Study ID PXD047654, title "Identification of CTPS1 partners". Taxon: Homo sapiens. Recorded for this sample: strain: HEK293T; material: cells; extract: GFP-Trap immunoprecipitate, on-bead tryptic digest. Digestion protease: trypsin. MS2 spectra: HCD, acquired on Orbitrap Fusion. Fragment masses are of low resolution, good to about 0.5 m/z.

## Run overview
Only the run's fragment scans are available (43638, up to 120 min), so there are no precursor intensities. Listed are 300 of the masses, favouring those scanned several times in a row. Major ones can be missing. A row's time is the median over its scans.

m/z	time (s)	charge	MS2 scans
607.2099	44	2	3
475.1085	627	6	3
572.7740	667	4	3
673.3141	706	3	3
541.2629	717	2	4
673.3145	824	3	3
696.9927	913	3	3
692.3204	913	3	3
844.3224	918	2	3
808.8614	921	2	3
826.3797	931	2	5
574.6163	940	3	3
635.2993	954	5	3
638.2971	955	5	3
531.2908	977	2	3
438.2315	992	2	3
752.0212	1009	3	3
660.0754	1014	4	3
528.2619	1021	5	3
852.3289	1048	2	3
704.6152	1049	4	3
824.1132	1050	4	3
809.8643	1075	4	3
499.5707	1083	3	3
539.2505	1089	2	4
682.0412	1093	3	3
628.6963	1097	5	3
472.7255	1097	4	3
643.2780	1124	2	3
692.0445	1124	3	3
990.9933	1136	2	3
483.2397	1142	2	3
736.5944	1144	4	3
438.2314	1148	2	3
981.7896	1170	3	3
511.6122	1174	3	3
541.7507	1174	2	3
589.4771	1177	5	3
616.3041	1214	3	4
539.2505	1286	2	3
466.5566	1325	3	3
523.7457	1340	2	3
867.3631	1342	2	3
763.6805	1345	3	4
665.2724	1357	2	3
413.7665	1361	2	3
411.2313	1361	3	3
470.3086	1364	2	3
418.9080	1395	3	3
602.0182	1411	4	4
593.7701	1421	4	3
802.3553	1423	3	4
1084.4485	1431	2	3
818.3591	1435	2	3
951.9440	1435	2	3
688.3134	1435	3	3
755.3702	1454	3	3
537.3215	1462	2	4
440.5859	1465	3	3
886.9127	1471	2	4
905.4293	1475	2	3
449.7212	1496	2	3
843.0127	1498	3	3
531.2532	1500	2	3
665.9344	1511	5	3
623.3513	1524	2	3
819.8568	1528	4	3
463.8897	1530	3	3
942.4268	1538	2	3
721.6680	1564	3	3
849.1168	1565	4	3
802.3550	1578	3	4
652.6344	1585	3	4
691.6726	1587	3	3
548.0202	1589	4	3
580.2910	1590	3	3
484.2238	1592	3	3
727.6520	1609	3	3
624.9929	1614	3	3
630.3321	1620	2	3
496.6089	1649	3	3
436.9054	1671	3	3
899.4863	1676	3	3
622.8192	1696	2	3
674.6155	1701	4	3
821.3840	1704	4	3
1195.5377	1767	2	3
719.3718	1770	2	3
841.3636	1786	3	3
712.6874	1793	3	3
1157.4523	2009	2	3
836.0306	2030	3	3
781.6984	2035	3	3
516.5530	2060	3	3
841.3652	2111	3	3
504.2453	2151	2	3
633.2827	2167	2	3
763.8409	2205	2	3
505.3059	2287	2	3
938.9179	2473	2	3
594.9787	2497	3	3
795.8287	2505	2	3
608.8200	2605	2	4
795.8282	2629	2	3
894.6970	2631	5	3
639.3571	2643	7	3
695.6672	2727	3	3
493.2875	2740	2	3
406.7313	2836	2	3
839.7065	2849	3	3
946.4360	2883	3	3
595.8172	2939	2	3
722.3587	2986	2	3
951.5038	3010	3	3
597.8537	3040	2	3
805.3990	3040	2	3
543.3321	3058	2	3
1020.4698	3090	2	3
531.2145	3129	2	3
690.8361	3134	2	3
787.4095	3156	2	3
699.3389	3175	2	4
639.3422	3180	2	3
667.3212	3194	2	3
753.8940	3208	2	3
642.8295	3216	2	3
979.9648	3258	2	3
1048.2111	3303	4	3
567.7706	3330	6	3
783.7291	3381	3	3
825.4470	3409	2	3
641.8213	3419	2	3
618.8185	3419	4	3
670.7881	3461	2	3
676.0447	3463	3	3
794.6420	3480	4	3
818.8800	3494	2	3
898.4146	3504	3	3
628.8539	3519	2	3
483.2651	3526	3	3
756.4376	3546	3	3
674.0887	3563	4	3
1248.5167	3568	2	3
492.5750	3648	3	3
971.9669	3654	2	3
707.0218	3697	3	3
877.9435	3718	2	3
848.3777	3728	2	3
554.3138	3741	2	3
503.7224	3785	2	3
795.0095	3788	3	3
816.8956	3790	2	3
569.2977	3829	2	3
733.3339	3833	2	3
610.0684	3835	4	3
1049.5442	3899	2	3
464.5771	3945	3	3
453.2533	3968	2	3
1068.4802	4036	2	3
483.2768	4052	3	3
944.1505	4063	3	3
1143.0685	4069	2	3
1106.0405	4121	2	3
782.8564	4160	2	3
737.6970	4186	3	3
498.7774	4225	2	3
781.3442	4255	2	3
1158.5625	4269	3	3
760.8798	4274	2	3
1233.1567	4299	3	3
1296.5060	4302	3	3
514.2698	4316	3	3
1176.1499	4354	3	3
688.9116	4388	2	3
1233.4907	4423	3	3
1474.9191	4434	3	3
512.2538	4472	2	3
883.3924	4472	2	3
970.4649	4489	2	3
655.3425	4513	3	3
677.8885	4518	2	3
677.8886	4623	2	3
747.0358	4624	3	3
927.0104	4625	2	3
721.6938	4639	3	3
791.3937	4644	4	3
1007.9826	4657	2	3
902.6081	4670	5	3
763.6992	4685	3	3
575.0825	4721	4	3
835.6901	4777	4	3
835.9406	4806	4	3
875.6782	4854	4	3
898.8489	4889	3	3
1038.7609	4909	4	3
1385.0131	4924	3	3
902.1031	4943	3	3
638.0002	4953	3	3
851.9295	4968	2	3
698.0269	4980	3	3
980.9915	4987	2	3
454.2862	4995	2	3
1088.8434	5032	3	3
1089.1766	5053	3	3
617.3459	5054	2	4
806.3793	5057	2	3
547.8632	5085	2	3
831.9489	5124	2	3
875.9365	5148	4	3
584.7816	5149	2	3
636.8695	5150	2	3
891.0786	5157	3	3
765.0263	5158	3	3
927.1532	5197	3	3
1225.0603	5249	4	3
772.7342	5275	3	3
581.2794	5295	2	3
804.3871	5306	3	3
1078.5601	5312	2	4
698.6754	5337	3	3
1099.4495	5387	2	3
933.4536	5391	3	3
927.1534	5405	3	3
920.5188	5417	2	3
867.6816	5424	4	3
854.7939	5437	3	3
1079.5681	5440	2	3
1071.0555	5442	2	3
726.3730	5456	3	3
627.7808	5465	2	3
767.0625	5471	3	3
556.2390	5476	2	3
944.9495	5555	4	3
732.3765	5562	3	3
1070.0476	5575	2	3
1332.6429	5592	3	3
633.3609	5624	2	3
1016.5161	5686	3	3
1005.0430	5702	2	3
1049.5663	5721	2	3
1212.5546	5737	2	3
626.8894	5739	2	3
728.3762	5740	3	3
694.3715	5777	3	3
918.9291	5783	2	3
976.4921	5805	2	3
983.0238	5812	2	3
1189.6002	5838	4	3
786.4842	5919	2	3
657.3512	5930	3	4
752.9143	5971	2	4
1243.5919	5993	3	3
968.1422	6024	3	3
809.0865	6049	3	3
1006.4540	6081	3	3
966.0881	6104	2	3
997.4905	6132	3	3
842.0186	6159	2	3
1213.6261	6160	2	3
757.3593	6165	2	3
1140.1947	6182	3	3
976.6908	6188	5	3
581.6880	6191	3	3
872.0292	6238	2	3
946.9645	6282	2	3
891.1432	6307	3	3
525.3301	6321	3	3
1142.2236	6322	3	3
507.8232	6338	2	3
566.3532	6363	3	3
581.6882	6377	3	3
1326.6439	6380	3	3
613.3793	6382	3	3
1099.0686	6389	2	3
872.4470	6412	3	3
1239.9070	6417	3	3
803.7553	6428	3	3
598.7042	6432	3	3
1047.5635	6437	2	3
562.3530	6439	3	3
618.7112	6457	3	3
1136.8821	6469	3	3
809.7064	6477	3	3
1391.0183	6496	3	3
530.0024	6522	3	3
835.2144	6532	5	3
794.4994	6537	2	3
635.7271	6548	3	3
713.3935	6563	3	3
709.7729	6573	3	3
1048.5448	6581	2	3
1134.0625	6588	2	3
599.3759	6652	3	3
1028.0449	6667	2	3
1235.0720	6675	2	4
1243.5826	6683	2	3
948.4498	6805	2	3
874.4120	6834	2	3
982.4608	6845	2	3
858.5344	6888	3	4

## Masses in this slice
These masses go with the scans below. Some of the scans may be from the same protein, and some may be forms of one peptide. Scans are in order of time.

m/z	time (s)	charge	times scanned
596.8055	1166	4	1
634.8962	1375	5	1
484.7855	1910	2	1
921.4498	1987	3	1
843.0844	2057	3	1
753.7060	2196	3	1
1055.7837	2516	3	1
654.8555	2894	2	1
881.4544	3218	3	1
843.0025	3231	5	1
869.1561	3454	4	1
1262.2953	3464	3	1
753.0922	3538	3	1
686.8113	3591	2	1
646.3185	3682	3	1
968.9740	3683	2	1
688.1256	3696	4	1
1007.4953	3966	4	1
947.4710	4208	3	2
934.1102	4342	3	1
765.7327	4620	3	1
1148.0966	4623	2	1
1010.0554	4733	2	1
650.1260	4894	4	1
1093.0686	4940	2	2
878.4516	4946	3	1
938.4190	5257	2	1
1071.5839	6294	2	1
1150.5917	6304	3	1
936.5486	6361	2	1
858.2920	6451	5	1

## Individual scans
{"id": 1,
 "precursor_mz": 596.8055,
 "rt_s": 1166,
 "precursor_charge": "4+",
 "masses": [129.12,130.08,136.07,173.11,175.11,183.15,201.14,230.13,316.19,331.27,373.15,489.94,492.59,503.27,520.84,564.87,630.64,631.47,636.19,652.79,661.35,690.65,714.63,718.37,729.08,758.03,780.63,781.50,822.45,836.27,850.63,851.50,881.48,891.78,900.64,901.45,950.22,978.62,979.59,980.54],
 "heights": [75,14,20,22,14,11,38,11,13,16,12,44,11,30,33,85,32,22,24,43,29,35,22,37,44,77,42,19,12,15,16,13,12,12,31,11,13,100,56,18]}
Candidate: LSDIGVEDKSSFKPYSKPGSDK (secure, 99%)
Protein: Zinc finger protein 503 (ZNF503, Q96F45)
Peak labels: 129.12 (y1-H2O); 136.07 (immonium Y); 173.11 (a2); 175.11 (y3++); 183.15 (b2-H2O); 201.14 (b2); 316.19 (b3); 331.27 (y3-H2O); 489.94 (y9++); 503.27 (y5); 652.79 (y18+++); 690.65 (y19+++); 714.63 (y13++ or b7); 718.37 (y7); 729.08 (y20+++); 758.03 (y21+++); 836.27 (y15++); 881.48 (y8); 900.64 (y16++); 950.22 (y17++); 978.62 (y9 or y18++)

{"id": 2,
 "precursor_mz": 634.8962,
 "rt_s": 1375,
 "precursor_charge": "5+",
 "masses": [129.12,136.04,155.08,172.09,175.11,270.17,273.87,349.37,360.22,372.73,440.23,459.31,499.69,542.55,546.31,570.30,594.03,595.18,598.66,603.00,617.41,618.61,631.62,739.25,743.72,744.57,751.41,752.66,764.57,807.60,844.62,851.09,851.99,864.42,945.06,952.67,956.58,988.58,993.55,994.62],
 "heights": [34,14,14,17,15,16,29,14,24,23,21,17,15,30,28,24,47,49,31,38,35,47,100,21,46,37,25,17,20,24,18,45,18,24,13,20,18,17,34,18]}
Candidate: unknown

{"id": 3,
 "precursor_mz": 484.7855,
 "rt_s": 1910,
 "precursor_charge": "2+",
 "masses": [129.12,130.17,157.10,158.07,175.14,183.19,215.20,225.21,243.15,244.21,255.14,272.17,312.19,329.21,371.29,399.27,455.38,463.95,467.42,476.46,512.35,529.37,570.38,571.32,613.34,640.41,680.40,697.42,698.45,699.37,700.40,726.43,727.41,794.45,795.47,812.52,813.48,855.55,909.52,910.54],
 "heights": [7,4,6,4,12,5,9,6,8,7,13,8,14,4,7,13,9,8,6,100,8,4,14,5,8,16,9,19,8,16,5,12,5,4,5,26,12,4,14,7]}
Candidate: ILERQGPR (secure, 98%)
Protein: FHF complex subunit HOOK-interacting protein 1B (FHIP1B, Q8N612)
Peak labels: 157.10 (y1-H2O); 175.14 (y1); 255.14 (y2-NH3); 272.17 (y2); 312.19 (y3-NH3); 329.21 (y3); 512.35 (b4); 613.34 (y5); 640.41 (b5); 680.40 (b6-NH3); 697.42 (b6); 698.45 (b6 M+1); 794.45 (b7); 855.55 (y7)

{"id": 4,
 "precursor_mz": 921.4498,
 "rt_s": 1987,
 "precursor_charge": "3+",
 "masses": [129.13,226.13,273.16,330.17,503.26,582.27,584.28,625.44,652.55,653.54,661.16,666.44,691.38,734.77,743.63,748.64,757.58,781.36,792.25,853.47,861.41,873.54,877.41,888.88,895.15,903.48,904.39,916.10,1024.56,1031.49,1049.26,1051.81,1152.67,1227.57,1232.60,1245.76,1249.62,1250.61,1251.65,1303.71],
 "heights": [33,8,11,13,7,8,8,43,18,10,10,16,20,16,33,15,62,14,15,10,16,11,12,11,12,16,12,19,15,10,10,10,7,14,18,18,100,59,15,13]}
Candidate: SGKGPSFAEAKENPLPQGSVDYNNQK (probable, 90%)
Protein: Tudor domain-containing protein 3 (TDRD3, Q9H7E2)
Peak labels: 129.13 (y1-H2O); 273.16 (b3); 330.17 (b4); 503.26 (y4); 625.44 (y11++); 652.55 (b13++); 666.44 (y5); 757.58 (b15++); 781.36 (y6); 792.25 (b23+++); 861.41 (b9); 873.54 (y24+++); 916.10 (y16++); 1024.56 (y9); 1049.26 (b21++); 1051.81 (y19++); 1152.67 (y10); 1232.60 (y11-NH3); 1245.76 (y23++); 1249.62 (y11); 1250.61 (y11 M+1); 1303.71 (b13)

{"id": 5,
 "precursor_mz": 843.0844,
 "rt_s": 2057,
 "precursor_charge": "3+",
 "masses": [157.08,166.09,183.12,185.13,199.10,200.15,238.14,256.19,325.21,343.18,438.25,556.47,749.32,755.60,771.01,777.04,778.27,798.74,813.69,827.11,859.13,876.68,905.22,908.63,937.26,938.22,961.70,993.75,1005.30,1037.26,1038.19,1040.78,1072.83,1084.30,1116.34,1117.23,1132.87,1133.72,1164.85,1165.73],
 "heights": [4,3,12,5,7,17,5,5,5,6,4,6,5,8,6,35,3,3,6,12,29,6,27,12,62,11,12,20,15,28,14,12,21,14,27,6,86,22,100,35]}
Candidate: AQPSASLGVGYRTQPM[+15.9949]TAQAASYR (probable, 90%)
Protein: RNA-binding protein 14 (RBM14, Q96PK6)
Peak labels: 157.08 (y1-H2O); 183.12 (b2-NH3); 200.15 (b2); 438.25 (b5-NH3); 556.47 (y10++); 777.04 (y22+++); 859.13 (y15++); 908.63 (y16++); 937.26 (y17++); 993.75 (y18++); 1037.26 (y19++); 1072.83 (y20++); 1116.34 (y21++); 1164.85 (y22++)

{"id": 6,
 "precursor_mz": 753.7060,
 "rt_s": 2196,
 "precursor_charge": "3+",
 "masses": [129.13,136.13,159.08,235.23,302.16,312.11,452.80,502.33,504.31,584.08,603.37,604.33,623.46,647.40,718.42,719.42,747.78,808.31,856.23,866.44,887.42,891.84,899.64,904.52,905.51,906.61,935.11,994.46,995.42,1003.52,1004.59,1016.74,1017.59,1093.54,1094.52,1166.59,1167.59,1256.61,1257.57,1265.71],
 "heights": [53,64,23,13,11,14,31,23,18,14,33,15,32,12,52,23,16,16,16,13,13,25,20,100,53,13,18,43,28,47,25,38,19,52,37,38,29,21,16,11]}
Candidate: KVYASSGDGEVYVWDVNSRK (secure, 99%)
Protein: U3 small nucleolar RNA-associated protein 18 homolog (UTP18, Q9Y5J1)
Peak labels: 129.13 (y1-H2O); 136.13 (immonium Y); 159.08 (immonium W); 302.16 (y5++); 452.80 (y7++); 502.33 (y8++); 504.31 (y4); 584.08 (y9++); 603.37 (y5); 604.33 (y5 M+1); 718.42 (y6); 719.42 (y6 M+1); 747.78 (parent-H2O+++); 808.31 (b8); 856.23 (y15++); 887.42 (y7-NH3); 899.64 (y16++); 904.52 (y7); 905.51 (y7 M+1); 935.11 (y17++); 994.46 (b10); 995.42 (b10 M+1); 1003.52 (y8); 1004.59 (y8 M+1); 1016.74 (y18++); 1093.54 (b11); 1094.52 (b11 M+1); 1166.59 (y9); 1167.59 (y9 M+1); 1256.61 (b12); 1257.57 (b12 M+1); 1265.71 (y10)

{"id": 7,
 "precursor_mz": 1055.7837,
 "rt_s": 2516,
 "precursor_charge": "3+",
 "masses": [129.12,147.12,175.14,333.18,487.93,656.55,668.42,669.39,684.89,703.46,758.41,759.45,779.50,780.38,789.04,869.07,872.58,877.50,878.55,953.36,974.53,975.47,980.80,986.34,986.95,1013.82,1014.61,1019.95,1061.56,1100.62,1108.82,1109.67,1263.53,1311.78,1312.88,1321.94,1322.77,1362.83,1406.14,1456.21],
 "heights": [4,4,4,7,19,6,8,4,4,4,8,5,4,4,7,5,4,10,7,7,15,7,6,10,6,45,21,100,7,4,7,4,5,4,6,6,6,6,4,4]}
Candidate: PGSTAQYDAGAGSPEAEPTDSDSPPSSSADASR (probable, 90%)
Protein: Cyclin-G-associated kinase (GAK, O14976)
Peak labels: 175.14 (y1); 333.18 (y3); 487.93 (y10++); 780.38 (y8); 789.04 (y16++); 877.50 (y9); 878.55 (y9 M+1); 953.36 (y19++); 974.53 (y10); 975.47 (y10 M+1); 986.34 (b21-H2O++); 1061.56 (y11); 1100.62 (y23-H2O++); 1263.53 (y13); 1312.88 (y27++)

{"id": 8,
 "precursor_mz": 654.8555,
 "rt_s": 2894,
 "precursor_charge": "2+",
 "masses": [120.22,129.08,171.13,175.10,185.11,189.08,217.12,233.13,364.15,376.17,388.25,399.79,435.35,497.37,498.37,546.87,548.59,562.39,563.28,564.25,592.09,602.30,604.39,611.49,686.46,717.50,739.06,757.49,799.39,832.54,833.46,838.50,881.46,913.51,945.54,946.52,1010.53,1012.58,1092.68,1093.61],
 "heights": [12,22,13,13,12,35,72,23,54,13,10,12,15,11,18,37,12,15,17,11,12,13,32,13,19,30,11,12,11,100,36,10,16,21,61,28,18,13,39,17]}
Candidate: SEFIDLSEKIK (secure, 99%)
Protein: DNA-directed RNA polymerase I subunit RPA2 (POLR1B, Q9H9Y6)
Peak labels: 120.22 (immonium F); 129.08 (y1-H2O); 189.08 (a2); 217.12 (b2); 364.15 (b3); 388.25 (y3); 546.87 (y9++); 604.39 (y5); 611.49 (y10++); 717.50 (y6); 832.54 (y7); 833.46 (y7 M+1); 945.54 (y8); 946.52 (y8 M+1); 1092.68 (y9); 1093.61 (y9 M+1)

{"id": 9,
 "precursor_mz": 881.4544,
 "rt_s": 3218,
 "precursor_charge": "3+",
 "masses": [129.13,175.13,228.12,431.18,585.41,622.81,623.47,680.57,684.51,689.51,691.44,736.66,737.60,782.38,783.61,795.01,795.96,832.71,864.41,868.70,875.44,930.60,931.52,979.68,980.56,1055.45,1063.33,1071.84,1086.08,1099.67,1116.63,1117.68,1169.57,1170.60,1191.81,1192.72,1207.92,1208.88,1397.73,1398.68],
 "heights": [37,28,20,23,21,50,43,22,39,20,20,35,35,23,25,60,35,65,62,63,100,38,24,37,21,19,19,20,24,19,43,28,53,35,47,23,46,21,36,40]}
Candidate: ARPFPDGLAEDIDKGEVSARQ[+0.9840]ELK (favoured, 80%)
Protein: Elongation factor 2 (EEF2, P13639), if the peptide is right
Peak labels: 129.13 (y1-H2O); 228.12 (b2); 585.41 (b11++); 623.47 (y11++); 684.51 (b6); 737.60 (y13++); 795.01 (y14++); 832.71 (y7); 875.44 (parent-H2O+++); 1063.33 (b20++); 1086.08 (y20++); 1099.67 (y10-H2O); 1169.57 (b11); 1170.60 (b11 M+1); 1207.92 (y22++); 1397.73 (b13)

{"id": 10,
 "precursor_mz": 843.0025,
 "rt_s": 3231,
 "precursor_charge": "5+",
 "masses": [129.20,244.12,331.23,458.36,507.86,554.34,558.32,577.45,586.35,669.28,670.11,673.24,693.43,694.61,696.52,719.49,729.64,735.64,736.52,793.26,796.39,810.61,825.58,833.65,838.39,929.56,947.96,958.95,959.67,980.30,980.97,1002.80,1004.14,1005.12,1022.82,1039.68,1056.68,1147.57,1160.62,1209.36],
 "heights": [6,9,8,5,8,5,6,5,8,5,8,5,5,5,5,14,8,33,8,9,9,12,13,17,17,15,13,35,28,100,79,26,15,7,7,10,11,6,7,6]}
Candidate: NENPVDYTVQIPPSTTYAITPM[+15.9949]KRPM[+15.9949]EEDGEEKSPSK (uncertain, 60%)
Protein: Interleukin enhancer-binding factor 3 (ILF3, Q12906), if the peptide is right
Peak labels: 129.20 (y1-H2O); 244.12 (b2); 331.23 (y3); 554.34 (b5); 669.28 (b6); 947.96 (y25+++); 980.30 (y26+++); 1004.14 (y17++); 1160.62 (b10)

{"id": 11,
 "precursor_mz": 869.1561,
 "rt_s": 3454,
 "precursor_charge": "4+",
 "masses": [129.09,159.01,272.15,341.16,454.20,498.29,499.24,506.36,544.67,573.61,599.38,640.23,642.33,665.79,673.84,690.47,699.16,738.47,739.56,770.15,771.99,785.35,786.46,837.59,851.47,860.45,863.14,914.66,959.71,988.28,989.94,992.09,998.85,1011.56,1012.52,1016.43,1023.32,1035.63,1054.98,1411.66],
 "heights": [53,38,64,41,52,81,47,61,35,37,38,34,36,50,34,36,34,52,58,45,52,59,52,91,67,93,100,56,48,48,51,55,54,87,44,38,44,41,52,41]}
Candidate: EGTAFNISSWDKNGSPNKQPSSEPEWTPEPR picked at isotope +1 (uncertain, 55%) / EGTAFNISSWDKNGSPN[+0.9840]KQPSSEPEWTPEPR (outside chance, 15%) / EGTAFNISSWDKN[+0.9840]GSPNKQPSSEPEWTPEPR (outside chance, 15%)
Deamidation and a 13C precursor both add about 1 Da.
Protein: Protein PRRC2B (PRRC2B, Q5JSZ5)
Peak labels (top candidate): 159.01 (immonium W); 272.15 (y2); 498.29 (y4); 506.36 (b5); 599.38 (y5); 785.35 (y6); 914.66 (y7); 989.94 (y26+++); 1011.56 (y8); 1012.52 (y8 M+1); 1411.66 (y12)

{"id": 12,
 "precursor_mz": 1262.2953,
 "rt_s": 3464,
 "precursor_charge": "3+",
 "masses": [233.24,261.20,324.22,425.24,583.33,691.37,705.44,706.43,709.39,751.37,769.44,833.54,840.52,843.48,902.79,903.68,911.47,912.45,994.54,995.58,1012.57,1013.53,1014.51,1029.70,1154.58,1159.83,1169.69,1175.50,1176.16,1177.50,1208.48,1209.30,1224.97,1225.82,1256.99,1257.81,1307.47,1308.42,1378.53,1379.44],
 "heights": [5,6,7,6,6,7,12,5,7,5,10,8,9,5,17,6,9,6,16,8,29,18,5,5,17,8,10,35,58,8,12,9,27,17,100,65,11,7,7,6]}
Candidate: IFPPETSASVAATPPPSTASAPAAVN[+0.9840]SSASADKPLSNM[+15.9949]K (uncertain, 50%) / IFPPETSASVAATPPPSTASAPAAVNSSASADKPLSNM[+15.9949]K picked at isotope +1 (outside chance, 20%)
Deamidation and a 13C precursor both add about 1 Da.
Protein: Poly [ADP-ribose] polymerase 1 (PARP1, P09874), if the peptide is right
Peak labels (top candidate): 233.24 (a2); 261.20 (b2); 705.44 (y6); 706.43 (y6 M+1); 833.54 (y7); 843.48 (b8); 1012.57 (b10-NH3); 1013.53 (b10-NH3 M+1); 1029.70 (b10); 1175.50 (y37+++); 1177.50 (y11); 1208.48 (y25++ or b26-H2O++); 1224.97 (y38+++); 1307.47 (y27++)

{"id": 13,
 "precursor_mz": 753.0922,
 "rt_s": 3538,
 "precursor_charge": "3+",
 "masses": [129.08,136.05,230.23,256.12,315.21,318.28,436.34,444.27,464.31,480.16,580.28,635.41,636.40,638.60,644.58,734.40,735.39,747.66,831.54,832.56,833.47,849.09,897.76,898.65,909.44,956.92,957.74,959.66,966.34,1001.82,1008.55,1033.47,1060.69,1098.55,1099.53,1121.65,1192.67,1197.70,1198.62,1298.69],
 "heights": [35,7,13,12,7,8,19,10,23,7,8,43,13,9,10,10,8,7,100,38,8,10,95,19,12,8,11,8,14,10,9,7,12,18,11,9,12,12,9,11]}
Candidate: AALAHPFFQDVTKPVPHLRL (secure, 99%)
Protein: Cyclin-dependent kinase 2 (CDK2, P24941)
Peak labels: 129.08 (b3++ or y3-NH3+++); 256.12 (b3); 318.28 (y5++); 436.34 (a5); 464.31 (b5); 480.16 (y8++); 580.28 (y10++); 635.41 (y5); 636.40 (y5 M+1); 644.58 (y16+++); 734.40 (y6); 831.54 (y7); 832.56 (y7 M+1); 849.09 (y14++); 897.76 (y15++); 959.66 (y8); 966.34 (y16++); 1001.82 (y17++); 1060.69 (y9); 1098.55 (b10); 1099.53 (b10 M+1); 1197.70 (b11); 1198.62 (b11 M+1); 1298.69 (b12)

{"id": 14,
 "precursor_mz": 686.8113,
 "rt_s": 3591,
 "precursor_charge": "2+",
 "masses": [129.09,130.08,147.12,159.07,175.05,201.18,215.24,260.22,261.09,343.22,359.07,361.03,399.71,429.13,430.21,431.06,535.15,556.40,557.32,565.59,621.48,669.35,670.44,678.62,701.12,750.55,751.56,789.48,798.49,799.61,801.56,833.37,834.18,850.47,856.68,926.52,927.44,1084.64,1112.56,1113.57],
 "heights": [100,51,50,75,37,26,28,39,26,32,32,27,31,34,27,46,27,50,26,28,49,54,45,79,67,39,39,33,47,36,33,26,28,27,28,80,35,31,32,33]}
Candidate: MEMTEM[+15.9949]TGVSLK (probable, 85%) / MEM[+15.9949]TEMTGVSLK (outside chance, 10%)
These differ only in where the modification sits.
Protein: Pseudouridylate synthase 7 homolog (PUS7, Q96PZ0)
Peak labels (top candidate): 129.09 (y1-H2O); 147.12 (y1); 260.22 (y2); 621.48 (y11++); 1112.56 (y10); 1113.57 (b10)

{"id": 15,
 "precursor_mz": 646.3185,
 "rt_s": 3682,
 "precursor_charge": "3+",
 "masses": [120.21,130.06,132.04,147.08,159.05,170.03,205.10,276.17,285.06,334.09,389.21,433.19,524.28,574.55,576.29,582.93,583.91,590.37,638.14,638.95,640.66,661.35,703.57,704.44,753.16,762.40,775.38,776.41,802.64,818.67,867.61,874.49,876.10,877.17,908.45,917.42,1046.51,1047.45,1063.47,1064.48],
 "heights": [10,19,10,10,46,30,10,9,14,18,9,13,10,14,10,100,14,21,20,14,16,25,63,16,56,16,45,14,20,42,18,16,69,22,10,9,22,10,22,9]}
Candidate: WDTERVFEVNASNLEK (secure, 99%)
Protein: Leucine--tRNA ligase, cytoplasmic (LARS1, Q9P2J5)
Peak labels: 120.21 (immonium F); 130.06 (y1-NH3); 147.08 (y1); 159.05 (immonium W); 276.17 (y2); 389.21 (y3); 590.37 (y5); 640.66 (parent-H2O+++); 661.35 (y6); 703.57 (y12++); 775.38 (y7); 776.41 (y7 M+1); 818.67 (y14++); 874.49 (y8); 876.10 (y15++); 917.42 (b7-NH3); 1063.47 (b8); 1064.48 (b8 M+1)

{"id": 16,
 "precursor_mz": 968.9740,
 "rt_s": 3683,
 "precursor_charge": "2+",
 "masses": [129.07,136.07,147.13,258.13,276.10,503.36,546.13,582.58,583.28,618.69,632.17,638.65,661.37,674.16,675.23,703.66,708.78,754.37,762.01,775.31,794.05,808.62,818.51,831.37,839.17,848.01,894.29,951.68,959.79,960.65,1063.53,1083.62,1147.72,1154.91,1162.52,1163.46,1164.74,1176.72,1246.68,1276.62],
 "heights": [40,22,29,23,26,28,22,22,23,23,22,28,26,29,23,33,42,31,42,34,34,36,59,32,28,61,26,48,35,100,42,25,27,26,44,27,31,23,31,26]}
Same neutral mass as scan 15, at another charge and at about the same time. Recurring here: scan 15's b8, y1, y2, y6, y7, y12++ and y14++.
Candidate: WDTERVFEVNASNLEK (secure, 99%)
Protein: Leucine--tRNA ligase, cytoplasmic (LARS1, Q9P2J5)
Peak labels: 129.07 (y1-H2O); 147.13 (y1); 258.13 (y2-H2O); 276.10 (y2); 503.36 (y4); 661.37 (y6); 703.66 (y12++); 775.31 (y7); 818.51 (y14++); 831.37 (b14++); 959.79 (parent-H2O++); 1063.53 (b8); 1162.52 (b9); 1163.46 (b9 M+1); 1276.62 (b10)

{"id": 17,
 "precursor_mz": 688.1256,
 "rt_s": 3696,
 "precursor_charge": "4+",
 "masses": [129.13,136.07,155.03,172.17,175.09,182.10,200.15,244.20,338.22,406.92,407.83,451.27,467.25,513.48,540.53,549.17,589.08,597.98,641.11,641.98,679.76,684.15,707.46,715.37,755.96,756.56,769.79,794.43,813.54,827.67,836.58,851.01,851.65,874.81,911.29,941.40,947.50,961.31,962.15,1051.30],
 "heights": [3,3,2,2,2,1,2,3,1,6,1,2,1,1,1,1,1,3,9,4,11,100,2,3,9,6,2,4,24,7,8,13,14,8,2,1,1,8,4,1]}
Candidate: QALGDKIVRDIRPGAAFEPTYIYR (secure, 99%)
Protein: Ubiquitin carboxyl-terminal hydrolase 10 (USP10, Q14694)
Peak labels: 136.07 (immonium Y); 406.92 (y6++); 641.11 (b18-H2O+++ or b18-NH3+++); 715.37 (y5); 755.96 (y19+++); 813.54 (y21+++); 827.67 (y14++); 851.01 (y22+++); 874.81 (y23+++)

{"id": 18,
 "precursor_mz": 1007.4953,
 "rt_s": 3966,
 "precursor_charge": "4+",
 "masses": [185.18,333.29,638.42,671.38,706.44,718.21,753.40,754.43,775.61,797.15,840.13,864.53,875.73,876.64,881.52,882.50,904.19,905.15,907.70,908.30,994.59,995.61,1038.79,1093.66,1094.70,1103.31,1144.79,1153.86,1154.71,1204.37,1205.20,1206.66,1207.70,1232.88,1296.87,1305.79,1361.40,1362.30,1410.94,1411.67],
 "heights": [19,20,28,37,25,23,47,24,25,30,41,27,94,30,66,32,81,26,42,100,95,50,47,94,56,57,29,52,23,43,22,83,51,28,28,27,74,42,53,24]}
Candidate: KEAAAAEPPRENGLDEAGPGDETTGQEVIVIQDTGFSVK picked at isotope +1 (favoured, 75%) / KEAAAAEPPREN[+0.9840]GLDEAGPGDETTGQEVIVIQDTGFSVK (outside chance, 15%)
Protein: Clustered mitochondria protein homolog (CLUH, O75153)
Peak labels (top candidate): 333.29 (y3); 638.42 (y6); 671.38 (b7); 718.21 (b14++ or y13++); 753.40 (y7); 754.43 (y7 M+1); 775.61 (b15++); 840.13 (b16++); 864.53 (y8-NH3); 875.73 (b17++); 881.52 (y8); 882.50 (y8 M+1); 904.19 (b18++); 994.59 (y9); 995.61 (y9 M+1); 1038.79 (b21++); 1093.66 (y10); 1094.70 (y10 M+1); 1103.31 (b22++); 1144.79 (b23-H2O++); 1153.86 (b23++); 1204.37 (b24++); 1206.66 (y11); 1207.70 (y11 M+1); 1232.88 (b25++); 1296.87 (y25++ or b26++); 1305.79 (y12); 1361.40 (b27++); 1410.94 (b28++)

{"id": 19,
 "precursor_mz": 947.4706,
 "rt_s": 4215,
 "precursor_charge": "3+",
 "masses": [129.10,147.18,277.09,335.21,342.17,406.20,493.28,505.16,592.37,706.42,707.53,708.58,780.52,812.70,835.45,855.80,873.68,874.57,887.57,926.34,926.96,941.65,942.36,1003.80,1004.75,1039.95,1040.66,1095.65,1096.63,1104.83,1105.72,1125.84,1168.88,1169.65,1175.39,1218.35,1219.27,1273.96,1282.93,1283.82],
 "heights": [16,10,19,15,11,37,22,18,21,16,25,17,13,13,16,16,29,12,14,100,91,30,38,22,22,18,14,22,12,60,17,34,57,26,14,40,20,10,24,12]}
Candidate: M[+15.9949]EEVKEANIRVVSEDFLQDVSASTK (secure, 99%)
Protein: Poly [ADP-ribose] polymerase 1 (PARP1, P09874)
Peak labels: 129.10 (y1-H2O); 147.18 (y1); 277.09 (b2); 335.21 (y3); 406.20 (y4 or b3); 493.28 (y5); 505.16 (b4); 592.37 (y6); 707.53 (y7); 835.45 (y8); 855.80 (y23+++); 873.68 (b15++); 941.65 (parent-H2O+++); 1003.80 (b17++); 1039.95 (y19++); 1095.65 (y10); 1096.63 (y10 M+1); 1104.83 (y20++); 1168.88 (y21++); 1218.35 (y22++ or b21++); 1282.93 (y23++)

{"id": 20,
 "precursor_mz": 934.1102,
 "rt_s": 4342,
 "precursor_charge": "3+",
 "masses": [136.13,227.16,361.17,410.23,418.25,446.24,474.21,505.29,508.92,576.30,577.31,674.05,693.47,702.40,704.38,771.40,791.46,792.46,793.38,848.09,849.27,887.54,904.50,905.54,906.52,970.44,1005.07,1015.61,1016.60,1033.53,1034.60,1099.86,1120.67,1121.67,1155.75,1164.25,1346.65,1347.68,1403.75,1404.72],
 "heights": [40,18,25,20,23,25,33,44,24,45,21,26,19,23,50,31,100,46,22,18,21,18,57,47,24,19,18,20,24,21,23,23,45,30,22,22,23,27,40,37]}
Candidate: AAAM[+15.9949]LPTVGEGYGYGPESELSQASAATR (probable, 90%)
Protein: RNA-binding protein 4B (RBM4B, Q9BQ04)
Peak labels: 136.13 (immonium Y); 361.17 (b4); 418.25 (y4); 446.24 (a5); 474.21 (b5); 505.29 (y5); 576.30 (y6); 577.31 (y6 M+1); 674.05 (y13++); 693.47 (y14-H2O++); 702.40 (y14++); 704.38 (y7); 771.40 (b8); 791.46 (y8); 792.46 (y8 M+1); 887.54 (y9-NH3); 904.50 (y9); 1015.61 (y20++); 1016.60 (y10-NH3); 1033.53 (y10); 1120.67 (y11); 1121.67 (y11 M+1); 1164.25 (y23++); 1346.65 (y13); 1403.75 (y14); 1404.72 (y14 M+1)

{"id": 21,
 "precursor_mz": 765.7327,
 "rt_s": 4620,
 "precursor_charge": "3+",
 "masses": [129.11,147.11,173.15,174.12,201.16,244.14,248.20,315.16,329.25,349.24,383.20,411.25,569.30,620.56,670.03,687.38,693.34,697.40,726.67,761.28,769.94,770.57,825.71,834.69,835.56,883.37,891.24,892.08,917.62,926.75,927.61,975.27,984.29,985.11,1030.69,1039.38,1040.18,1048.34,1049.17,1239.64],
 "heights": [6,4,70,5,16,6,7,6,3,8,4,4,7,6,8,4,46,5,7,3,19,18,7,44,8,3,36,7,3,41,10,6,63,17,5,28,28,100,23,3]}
Candidate: TVQDALESLVARESVQGYTTK (secure, 99%)
Protein: Ubiquitin carboxyl-terminal hydrolase 10 (USP10, Q14694)
Peak labels: 129.11 (y1-H2O); 147.11 (y1); 173.15 (a2); 201.16 (b2); 248.20 (y2); 329.25 (b3); 349.24 (y3); 569.30 (y5); 620.56 (y11++); 670.03 (y12++); 697.40 (y6); 726.67 (y13++); 769.94 (y14++); 834.69 (y15++); 891.24 (y16++); 917.62 (y17-H2O++); 926.75 (y17++); 975.27 (y18-H2O++); 984.29 (y18++); 1048.34 (y19++); 1239.64 (y11)

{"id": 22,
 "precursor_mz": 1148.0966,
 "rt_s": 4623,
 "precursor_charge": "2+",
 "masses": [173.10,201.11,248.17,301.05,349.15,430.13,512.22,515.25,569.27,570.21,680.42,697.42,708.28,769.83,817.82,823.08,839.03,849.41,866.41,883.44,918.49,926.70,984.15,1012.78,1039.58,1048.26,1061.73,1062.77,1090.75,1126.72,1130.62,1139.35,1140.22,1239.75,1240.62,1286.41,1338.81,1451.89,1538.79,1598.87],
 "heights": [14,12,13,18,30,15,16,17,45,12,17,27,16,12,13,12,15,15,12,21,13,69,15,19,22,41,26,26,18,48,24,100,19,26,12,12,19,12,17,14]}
The same neutral mass as scan 21, at another charge and at about the same time. Shared peaks include scan 21's y3, y5, y6, y11, y14++, y17++, y18++ and y19++.
Candidate: TVQDALESLVARESVQGYTTK (secure, 99%)
Protein: Ubiquitin carboxyl-terminal hydrolase 10 (USP10, Q14694)
Peak labels: 173.10 (a2); 201.11 (b2); 248.17 (y2); 301.05 (a3); 349.15 (y3); 512.22 (y4); 515.25 (b5); 569.27 (y5); 570.21 (y5 M+1); 697.42 (y6); 769.83 (y14++); 866.41 (y8-NH3); 883.44 (y8); 926.70 (y17++); 984.15 (y18++); 1039.58 (b10-NH3); 1048.26 (y19++); 1139.35 (parent-H2O++); 1239.75 (y11); 1240.62 (y11 M+1); 1338.81 (y12); 1451.89 (y13); 1538.79 (y14); 1598.87 (b15)

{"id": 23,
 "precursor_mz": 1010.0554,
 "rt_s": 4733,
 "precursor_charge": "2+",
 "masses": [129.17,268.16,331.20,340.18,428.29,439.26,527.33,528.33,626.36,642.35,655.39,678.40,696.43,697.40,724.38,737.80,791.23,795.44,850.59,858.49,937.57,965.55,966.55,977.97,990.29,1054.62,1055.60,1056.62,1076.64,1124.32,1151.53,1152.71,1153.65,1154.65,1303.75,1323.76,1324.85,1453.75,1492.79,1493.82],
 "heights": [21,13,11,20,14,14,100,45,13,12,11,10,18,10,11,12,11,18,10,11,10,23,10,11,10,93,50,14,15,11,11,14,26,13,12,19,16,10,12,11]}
Candidate: [-17.0265]-QVEVKEGLVPVSEDPVAIK (secure, 99%)
Protein: Ubiquitin carboxyl-terminal hydrolase 10 (USP10, Q14694)
Peak labels: 129.17 (y1-H2O); 331.20 (y3); 340.18 (b3); 439.26 (b4); 527.33 (y5); 528.33 (y5 M+1); 642.35 (y6); 678.40 (b6-H2O); 696.43 (b6); 697.40 (b6 M+1); 791.23 (y15++); 795.44 (b15++); 858.49 (y8); 965.55 (b9); 966.55 (b9 M+1); 1054.62 (y10); 1055.60 (y10 M+1); 1153.65 (y11); 1154.65 (y11 M+1); 1323.76 (y13); 1324.85 (y13 M+1); 1492.79 (b14); 1493.82 (b14 M+1)

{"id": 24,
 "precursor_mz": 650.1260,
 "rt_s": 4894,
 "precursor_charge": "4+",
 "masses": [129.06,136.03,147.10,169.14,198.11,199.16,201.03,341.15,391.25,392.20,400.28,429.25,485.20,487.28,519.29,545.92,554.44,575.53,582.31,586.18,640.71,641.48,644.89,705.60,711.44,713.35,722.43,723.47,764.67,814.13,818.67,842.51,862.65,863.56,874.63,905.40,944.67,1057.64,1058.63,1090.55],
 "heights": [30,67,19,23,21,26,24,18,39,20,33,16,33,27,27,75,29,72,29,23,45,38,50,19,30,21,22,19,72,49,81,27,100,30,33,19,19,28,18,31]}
Candidate: LIKNIEYPVDLEISKELLSPGVK (secure, 99%)
Protein: Ubiquitin carboxyl-terminal hydrolase 10 (USP10, Q14694)
Peak labels: 129.06 (y1-H2O); 136.03 (immonium Y); 147.10 (y1); 199.16 (a2); 391.25 (y11+++); 400.28 (y4); 487.28 (y5); 554.44 (a5); 575.53 (y16+++); 582.31 (b5); 586.18 (y11++ or b15+++); 705.60 (b12-H2O++); 711.44 (b6); 713.35 (y7); 764.67 (y14++); 814.13 (y15++); 842.51 (y8); 862.65 (y16++); 874.63 (b7); 1057.64 (y10); 1058.63 (y10 M+1)

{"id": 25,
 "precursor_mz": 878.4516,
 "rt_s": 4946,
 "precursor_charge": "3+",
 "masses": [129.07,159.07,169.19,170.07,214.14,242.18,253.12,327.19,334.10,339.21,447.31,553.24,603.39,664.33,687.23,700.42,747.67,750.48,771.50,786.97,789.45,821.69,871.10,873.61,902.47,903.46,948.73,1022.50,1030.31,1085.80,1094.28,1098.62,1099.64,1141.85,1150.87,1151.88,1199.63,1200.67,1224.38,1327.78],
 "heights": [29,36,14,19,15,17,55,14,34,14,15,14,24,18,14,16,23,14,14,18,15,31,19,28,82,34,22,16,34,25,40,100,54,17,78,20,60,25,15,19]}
Candidate: WM[+15.9949]IQYNNLNLKTPVPSDIDISR (probable, 90%)
Protein: C-1-tetrahydrofolate synthase, cytoplasmic (MTHFD1, P11586)
Peak labels: 159.07 (immonium W); 334.10 (b2); 447.31 (b3); 603.39 (y5); 664.33 (y12++); 687.23 (y18+++); 700.42 (y6-H2O); 902.47 (y8); 903.46 (y8 M+1); 948.73 (y17++); 1030.31 (y18++); 1094.28 (y19++); 1098.62 (y10); 1099.64 (y10 M+1); 1141.85 (y20-H2O++); 1150.87 (y20++); 1199.63 (y11); 1200.67 (y11 M+1); 1224.38 (y21++); 1327.78 (y12)

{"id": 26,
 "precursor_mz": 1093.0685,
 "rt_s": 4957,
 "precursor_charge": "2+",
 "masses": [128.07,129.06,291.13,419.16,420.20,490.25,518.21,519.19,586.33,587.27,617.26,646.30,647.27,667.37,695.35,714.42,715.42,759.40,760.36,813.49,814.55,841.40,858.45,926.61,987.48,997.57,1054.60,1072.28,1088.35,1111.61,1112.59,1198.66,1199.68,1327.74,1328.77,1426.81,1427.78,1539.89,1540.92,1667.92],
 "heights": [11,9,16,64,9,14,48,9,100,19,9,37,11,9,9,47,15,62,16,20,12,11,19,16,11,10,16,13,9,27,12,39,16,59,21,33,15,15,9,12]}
Candidate: unassigned

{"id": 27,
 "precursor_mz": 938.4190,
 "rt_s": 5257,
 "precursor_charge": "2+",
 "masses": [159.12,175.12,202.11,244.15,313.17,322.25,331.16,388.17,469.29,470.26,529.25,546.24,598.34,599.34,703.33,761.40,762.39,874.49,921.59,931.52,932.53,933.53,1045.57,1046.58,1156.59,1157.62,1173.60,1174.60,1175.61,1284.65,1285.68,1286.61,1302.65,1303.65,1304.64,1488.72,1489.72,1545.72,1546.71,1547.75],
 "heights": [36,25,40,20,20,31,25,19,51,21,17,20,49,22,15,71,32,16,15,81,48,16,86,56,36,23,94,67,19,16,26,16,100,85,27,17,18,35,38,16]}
Candidate: NSEGWEQNGLYEFFR (secure, 99%)
Protein: Calcium homeostasis endoplasmic reticulum protein (CHERP, Q8IWX8)
Peak labels: 159.12 (immonium W); 175.12 (y1); 202.11 (b2); 313.17 (b3-H2O); 322.25 (y2); 331.16 (b3); 388.17 (b4); 469.29 (y3); 470.26 (y3 M+1); 546.24 (a5); 598.34 (y4); 599.34 (y4 M+1); 703.33 (b6); 761.40 (y5); 762.39 (y5 M+1); 874.49 (y6); 931.52 (y7); 932.53 (y7 M+1); 1045.57 (y8); 1046.58 (y8 M+1); 1156.59 (y9-NH3); 1157.62 (y9-NH3 M+1); 1173.60 (y9); 1174.60 (y9 M+1); 1284.65 (y10-H2O); 1285.68 (y10-NH3); 1286.61 (y10-NH3 M+1); 1302.65 (y10); 1303.65 (y10 M+1); 1488.72 (y11); 1489.72 (y11 M+1); 1545.72 (y12); 1546.71 (y12 M+1)

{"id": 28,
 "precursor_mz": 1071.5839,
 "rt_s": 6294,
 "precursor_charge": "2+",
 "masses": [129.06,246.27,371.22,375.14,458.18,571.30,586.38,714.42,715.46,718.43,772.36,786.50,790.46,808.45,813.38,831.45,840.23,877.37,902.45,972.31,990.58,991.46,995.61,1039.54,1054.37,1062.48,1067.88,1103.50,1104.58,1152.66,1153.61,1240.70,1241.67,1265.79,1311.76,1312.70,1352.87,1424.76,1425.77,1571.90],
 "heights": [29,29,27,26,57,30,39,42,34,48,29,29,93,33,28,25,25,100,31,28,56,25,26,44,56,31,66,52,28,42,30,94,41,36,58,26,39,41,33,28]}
Candidate: SLQELFLAHILSPW[+3.9949]GAEVK (probable, 85%)
Protein: Poly [ADP-ribose] polymerase 1 (PARP1, P09874)
Peak labels: 129.06 (y1-H2O); 246.27 (y2); 375.14 (y3); 458.18 (b4); 571.30 (b5); 718.43 (b6); 772.36 (y7-H2O); 786.50 (y14++); 790.46 (y7); 813.38 (b7-H2O); 831.45 (b7); 877.37 (y8); 902.45 (b8); 990.58 (y9); 991.46 (y9 M+1); 1039.54 (b9); 1062.48 (parent-H2O++); 1103.50 (y10); 1104.58 (y10 M+1); 1152.66 (b10); 1153.61 (b10 M+1); 1240.70 (y11); 1241.67 (y11 M+1); 1265.79 (b11); 1311.76 (y12); 1312.70 (y12 M+1); 1352.87 (b12); 1424.76 (y13); 1425.77 (y13 M+1); 1571.90 (y14)

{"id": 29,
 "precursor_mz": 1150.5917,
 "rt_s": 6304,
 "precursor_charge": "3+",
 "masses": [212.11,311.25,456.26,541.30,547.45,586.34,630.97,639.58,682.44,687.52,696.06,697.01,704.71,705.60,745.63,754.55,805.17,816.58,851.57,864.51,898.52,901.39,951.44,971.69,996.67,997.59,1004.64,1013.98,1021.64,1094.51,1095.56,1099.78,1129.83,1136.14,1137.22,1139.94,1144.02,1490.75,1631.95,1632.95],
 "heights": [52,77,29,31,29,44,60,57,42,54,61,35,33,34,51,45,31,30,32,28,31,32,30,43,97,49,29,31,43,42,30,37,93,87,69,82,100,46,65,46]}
Candidate: Q[+0.9840]GPPHINHDDPSLVPNVPYFDLPAGLMAPLVK (uncertain, 40%) / QGPPHIN[+0.9840]HDDPSLVPNVPYFDLPAGLMAPLVK (outside chance, 30%) / QGPPHINHDDPSLVPN[+0.9840]VPYFDLPAGLMAPLVK (outside chance, 15%)
These differ only in where the modification sits.
Protein: Calcium homeostasis endoplasmic reticulum protein (CHERP, Q8IWX8), if the peptide is right
Peak labels (top candidate): 456.26 (y4); 639.58 (b18+++); 705.60 (b13++); 816.58 (y15++); 851.57 (b16-H2O++ or b23+++); 864.51 (b8-H2O); 971.69 (y18++); 996.67 (y10); 1094.51 (b10-H2O); 1490.75 (b14-H2O); 1631.95 (y15); 1632.95 (y15 M+1)

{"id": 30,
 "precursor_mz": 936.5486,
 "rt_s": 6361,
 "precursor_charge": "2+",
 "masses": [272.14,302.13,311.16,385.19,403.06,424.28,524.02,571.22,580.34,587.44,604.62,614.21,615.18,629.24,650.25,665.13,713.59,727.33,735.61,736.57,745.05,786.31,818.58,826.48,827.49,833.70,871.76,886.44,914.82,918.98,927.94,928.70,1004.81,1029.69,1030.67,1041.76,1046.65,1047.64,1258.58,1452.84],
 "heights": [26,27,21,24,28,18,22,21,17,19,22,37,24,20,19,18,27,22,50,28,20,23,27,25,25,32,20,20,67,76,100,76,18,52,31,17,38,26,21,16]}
Candidate: [+42.0106]-MQTPVNIPVPVLRLPR (probable, 90%)
Protein: Gem-associated protein 7 (GEMIN7, Q9H840)
Peak labels: 272.14 (y2); 302.13 (b2); 385.19 (y3); 403.06 (b3); 524.02 (y9++); 571.22 (a5); 580.34 (y10++); 735.61 (y13++); 786.31 (y14++); 826.48 (b7); 927.94 (parent-H2O++); 1046.65 (y9); 1047.64 (y9 M+1); 1452.84 (y13-NH3)

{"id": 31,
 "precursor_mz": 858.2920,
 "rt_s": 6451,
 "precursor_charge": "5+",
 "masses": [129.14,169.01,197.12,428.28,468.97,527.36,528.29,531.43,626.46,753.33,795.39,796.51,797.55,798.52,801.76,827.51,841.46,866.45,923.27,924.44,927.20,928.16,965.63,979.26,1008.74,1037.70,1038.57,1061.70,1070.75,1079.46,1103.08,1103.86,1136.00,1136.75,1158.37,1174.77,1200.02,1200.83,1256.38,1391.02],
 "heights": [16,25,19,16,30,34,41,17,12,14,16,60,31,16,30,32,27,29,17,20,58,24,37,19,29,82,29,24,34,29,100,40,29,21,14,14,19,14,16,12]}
Candidate: QVEVKEGLVPVSEDPVAIKIAELLENVTLIHKPVSLQPR (probable, 90%)
Protein: Ubiquitin carboxyl-terminal hydrolase 10 (USP10, Q14694)
Peak labels: 428.28 (a4); 531.43 (y9++ or b10-H2O++); 753.33 (b7-NH3); 796.51 (y7); 797.55 (y7 M+1); 801.76 (y14++); 866.45 (b8-NH3 or y15++); 924.44 (y8); 927.20 (y25+++); 965.63 (y26+++ or b9-NH3); 979.26 (y17++); 1037.70 (y28+++); 1061.70 (y9); 1079.46 (b10 or y19++); 1103.08 (y30+++); 1136.00 (y20++ or y31+++); 1174.77 (y10); 1200.02 (y21++); 1256.38 (y22++)

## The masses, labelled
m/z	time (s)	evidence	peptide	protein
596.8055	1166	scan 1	LSDIGVEDKSSFKPYSKPGSDK	ZNF503
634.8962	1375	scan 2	unassigned	-
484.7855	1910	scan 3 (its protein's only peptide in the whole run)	ILERQGPR	FHIP1B (rests on one peptide)
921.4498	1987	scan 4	SGKGPSFAEAKENPLPQGSVDYNNQK	TDRD3
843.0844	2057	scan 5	AQPSASLGVGYRTQPM[+15.9949]TAQAASYR	RBM14
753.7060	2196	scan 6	KVYASSGDGEVYVWDVNSRK	UTP18
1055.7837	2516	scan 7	PGSTAQYDAGAGSPEAEPTDSDSPPSSSADASR	GAK
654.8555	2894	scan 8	SEFIDLSEKIK	POLR1B
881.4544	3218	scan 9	ARPFPDGLAEDIDKGEVSARQ[+0.9840]ELK (uncertain)	EEF2, if the peptide is right
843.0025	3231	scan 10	NENPVDYTVQIPPSTTYAITPM[+15.9949]KRPM[+15.9949]EEDGEEKSPSK (uncertain)	ILF3, if the peptide is right
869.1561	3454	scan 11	EGTAFNISSWDKNGSPNKQPSSEPEWTPEPR picked at isotope +1 (uncertain)	PRRC2B
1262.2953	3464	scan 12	IFPPETSASVAATPPPSTASAPAAVN[+0.9840]SSASADKPLSNM[+15.9949]K (only a guess)	PARP1, if the peptide is right
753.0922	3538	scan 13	AALAHPFFQDVTKPVPHLRL	CDK2
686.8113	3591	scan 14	MEMTEM[+15.9949]TGVSLK (site uncertain)	PUS7
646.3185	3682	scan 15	WDTERVFEVNASNLEK	LARS1
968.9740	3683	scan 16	WDTERVFEVNASNLEK	LARS1
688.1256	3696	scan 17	QALGDKIVRDIRPGAAFEPTYIYR	USP10
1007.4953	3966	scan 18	KEAAAAEPPRENGLDEAGPGDETTGQEVIVIQDTGFSVK picked at isotope +1 (modification uncertain)	CLUH
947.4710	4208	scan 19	M[+15.9949]EEVKEANIRVVSEDFLQDVSASTK	PARP1
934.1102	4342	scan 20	AAAM[+15.9949]LPTVGEGYGYGPESELSQASAATR	RBM4B
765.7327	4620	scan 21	TVQDALESLVARESVQGYTTK	USP10
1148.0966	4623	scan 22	TVQDALESLVARESVQGYTTK	USP10
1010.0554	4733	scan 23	[-17.0265]-QVEVKEGLVPVSEDPVAIK	USP10
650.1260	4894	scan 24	LIKNIEYPVDLEISKELLSPGVK	USP10
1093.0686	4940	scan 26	unassigned	-
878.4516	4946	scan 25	WM[+15.9949]IQYNNLNLKTPVPSDIDISR	MTHFD1
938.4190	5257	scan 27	NSEGWEQNGLYEFFR	CHERP
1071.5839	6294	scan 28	SLQELFLAHILSPW[+3.9949]GAEVK	PARP1
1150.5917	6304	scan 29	Q[+0.9840]GPPHINHDDPSLVPNVPYFDLPAGLMAPLVK (only a guess)	CHERP, if the peptide is right
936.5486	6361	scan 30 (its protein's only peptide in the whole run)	[+42.0106]-MQTPVNIPVPVLRLPR	GEMIN7 (rests on one peptide)
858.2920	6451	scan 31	QVEVKEGLVPVSEDPVAIKIAELLENVTLIHKPVSLQPR	USP10

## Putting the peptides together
- Scans 17, 21, 22, 23, 24 and 31: 5 peptides of Ubiquitin carboxyl-terminal hydrolase 10 (USP10, Q14694). These scans cover residues 377-415, 483-506, 642-662 and 700-722 of its 798 residues.
- Scans 19 and 28: 2 peptides of Poly [ADP-ribose] polymerase 1 (PARP1, P09874). These scans cover residues 443-486 of its 1014 residues. Scan 12 may belong here too.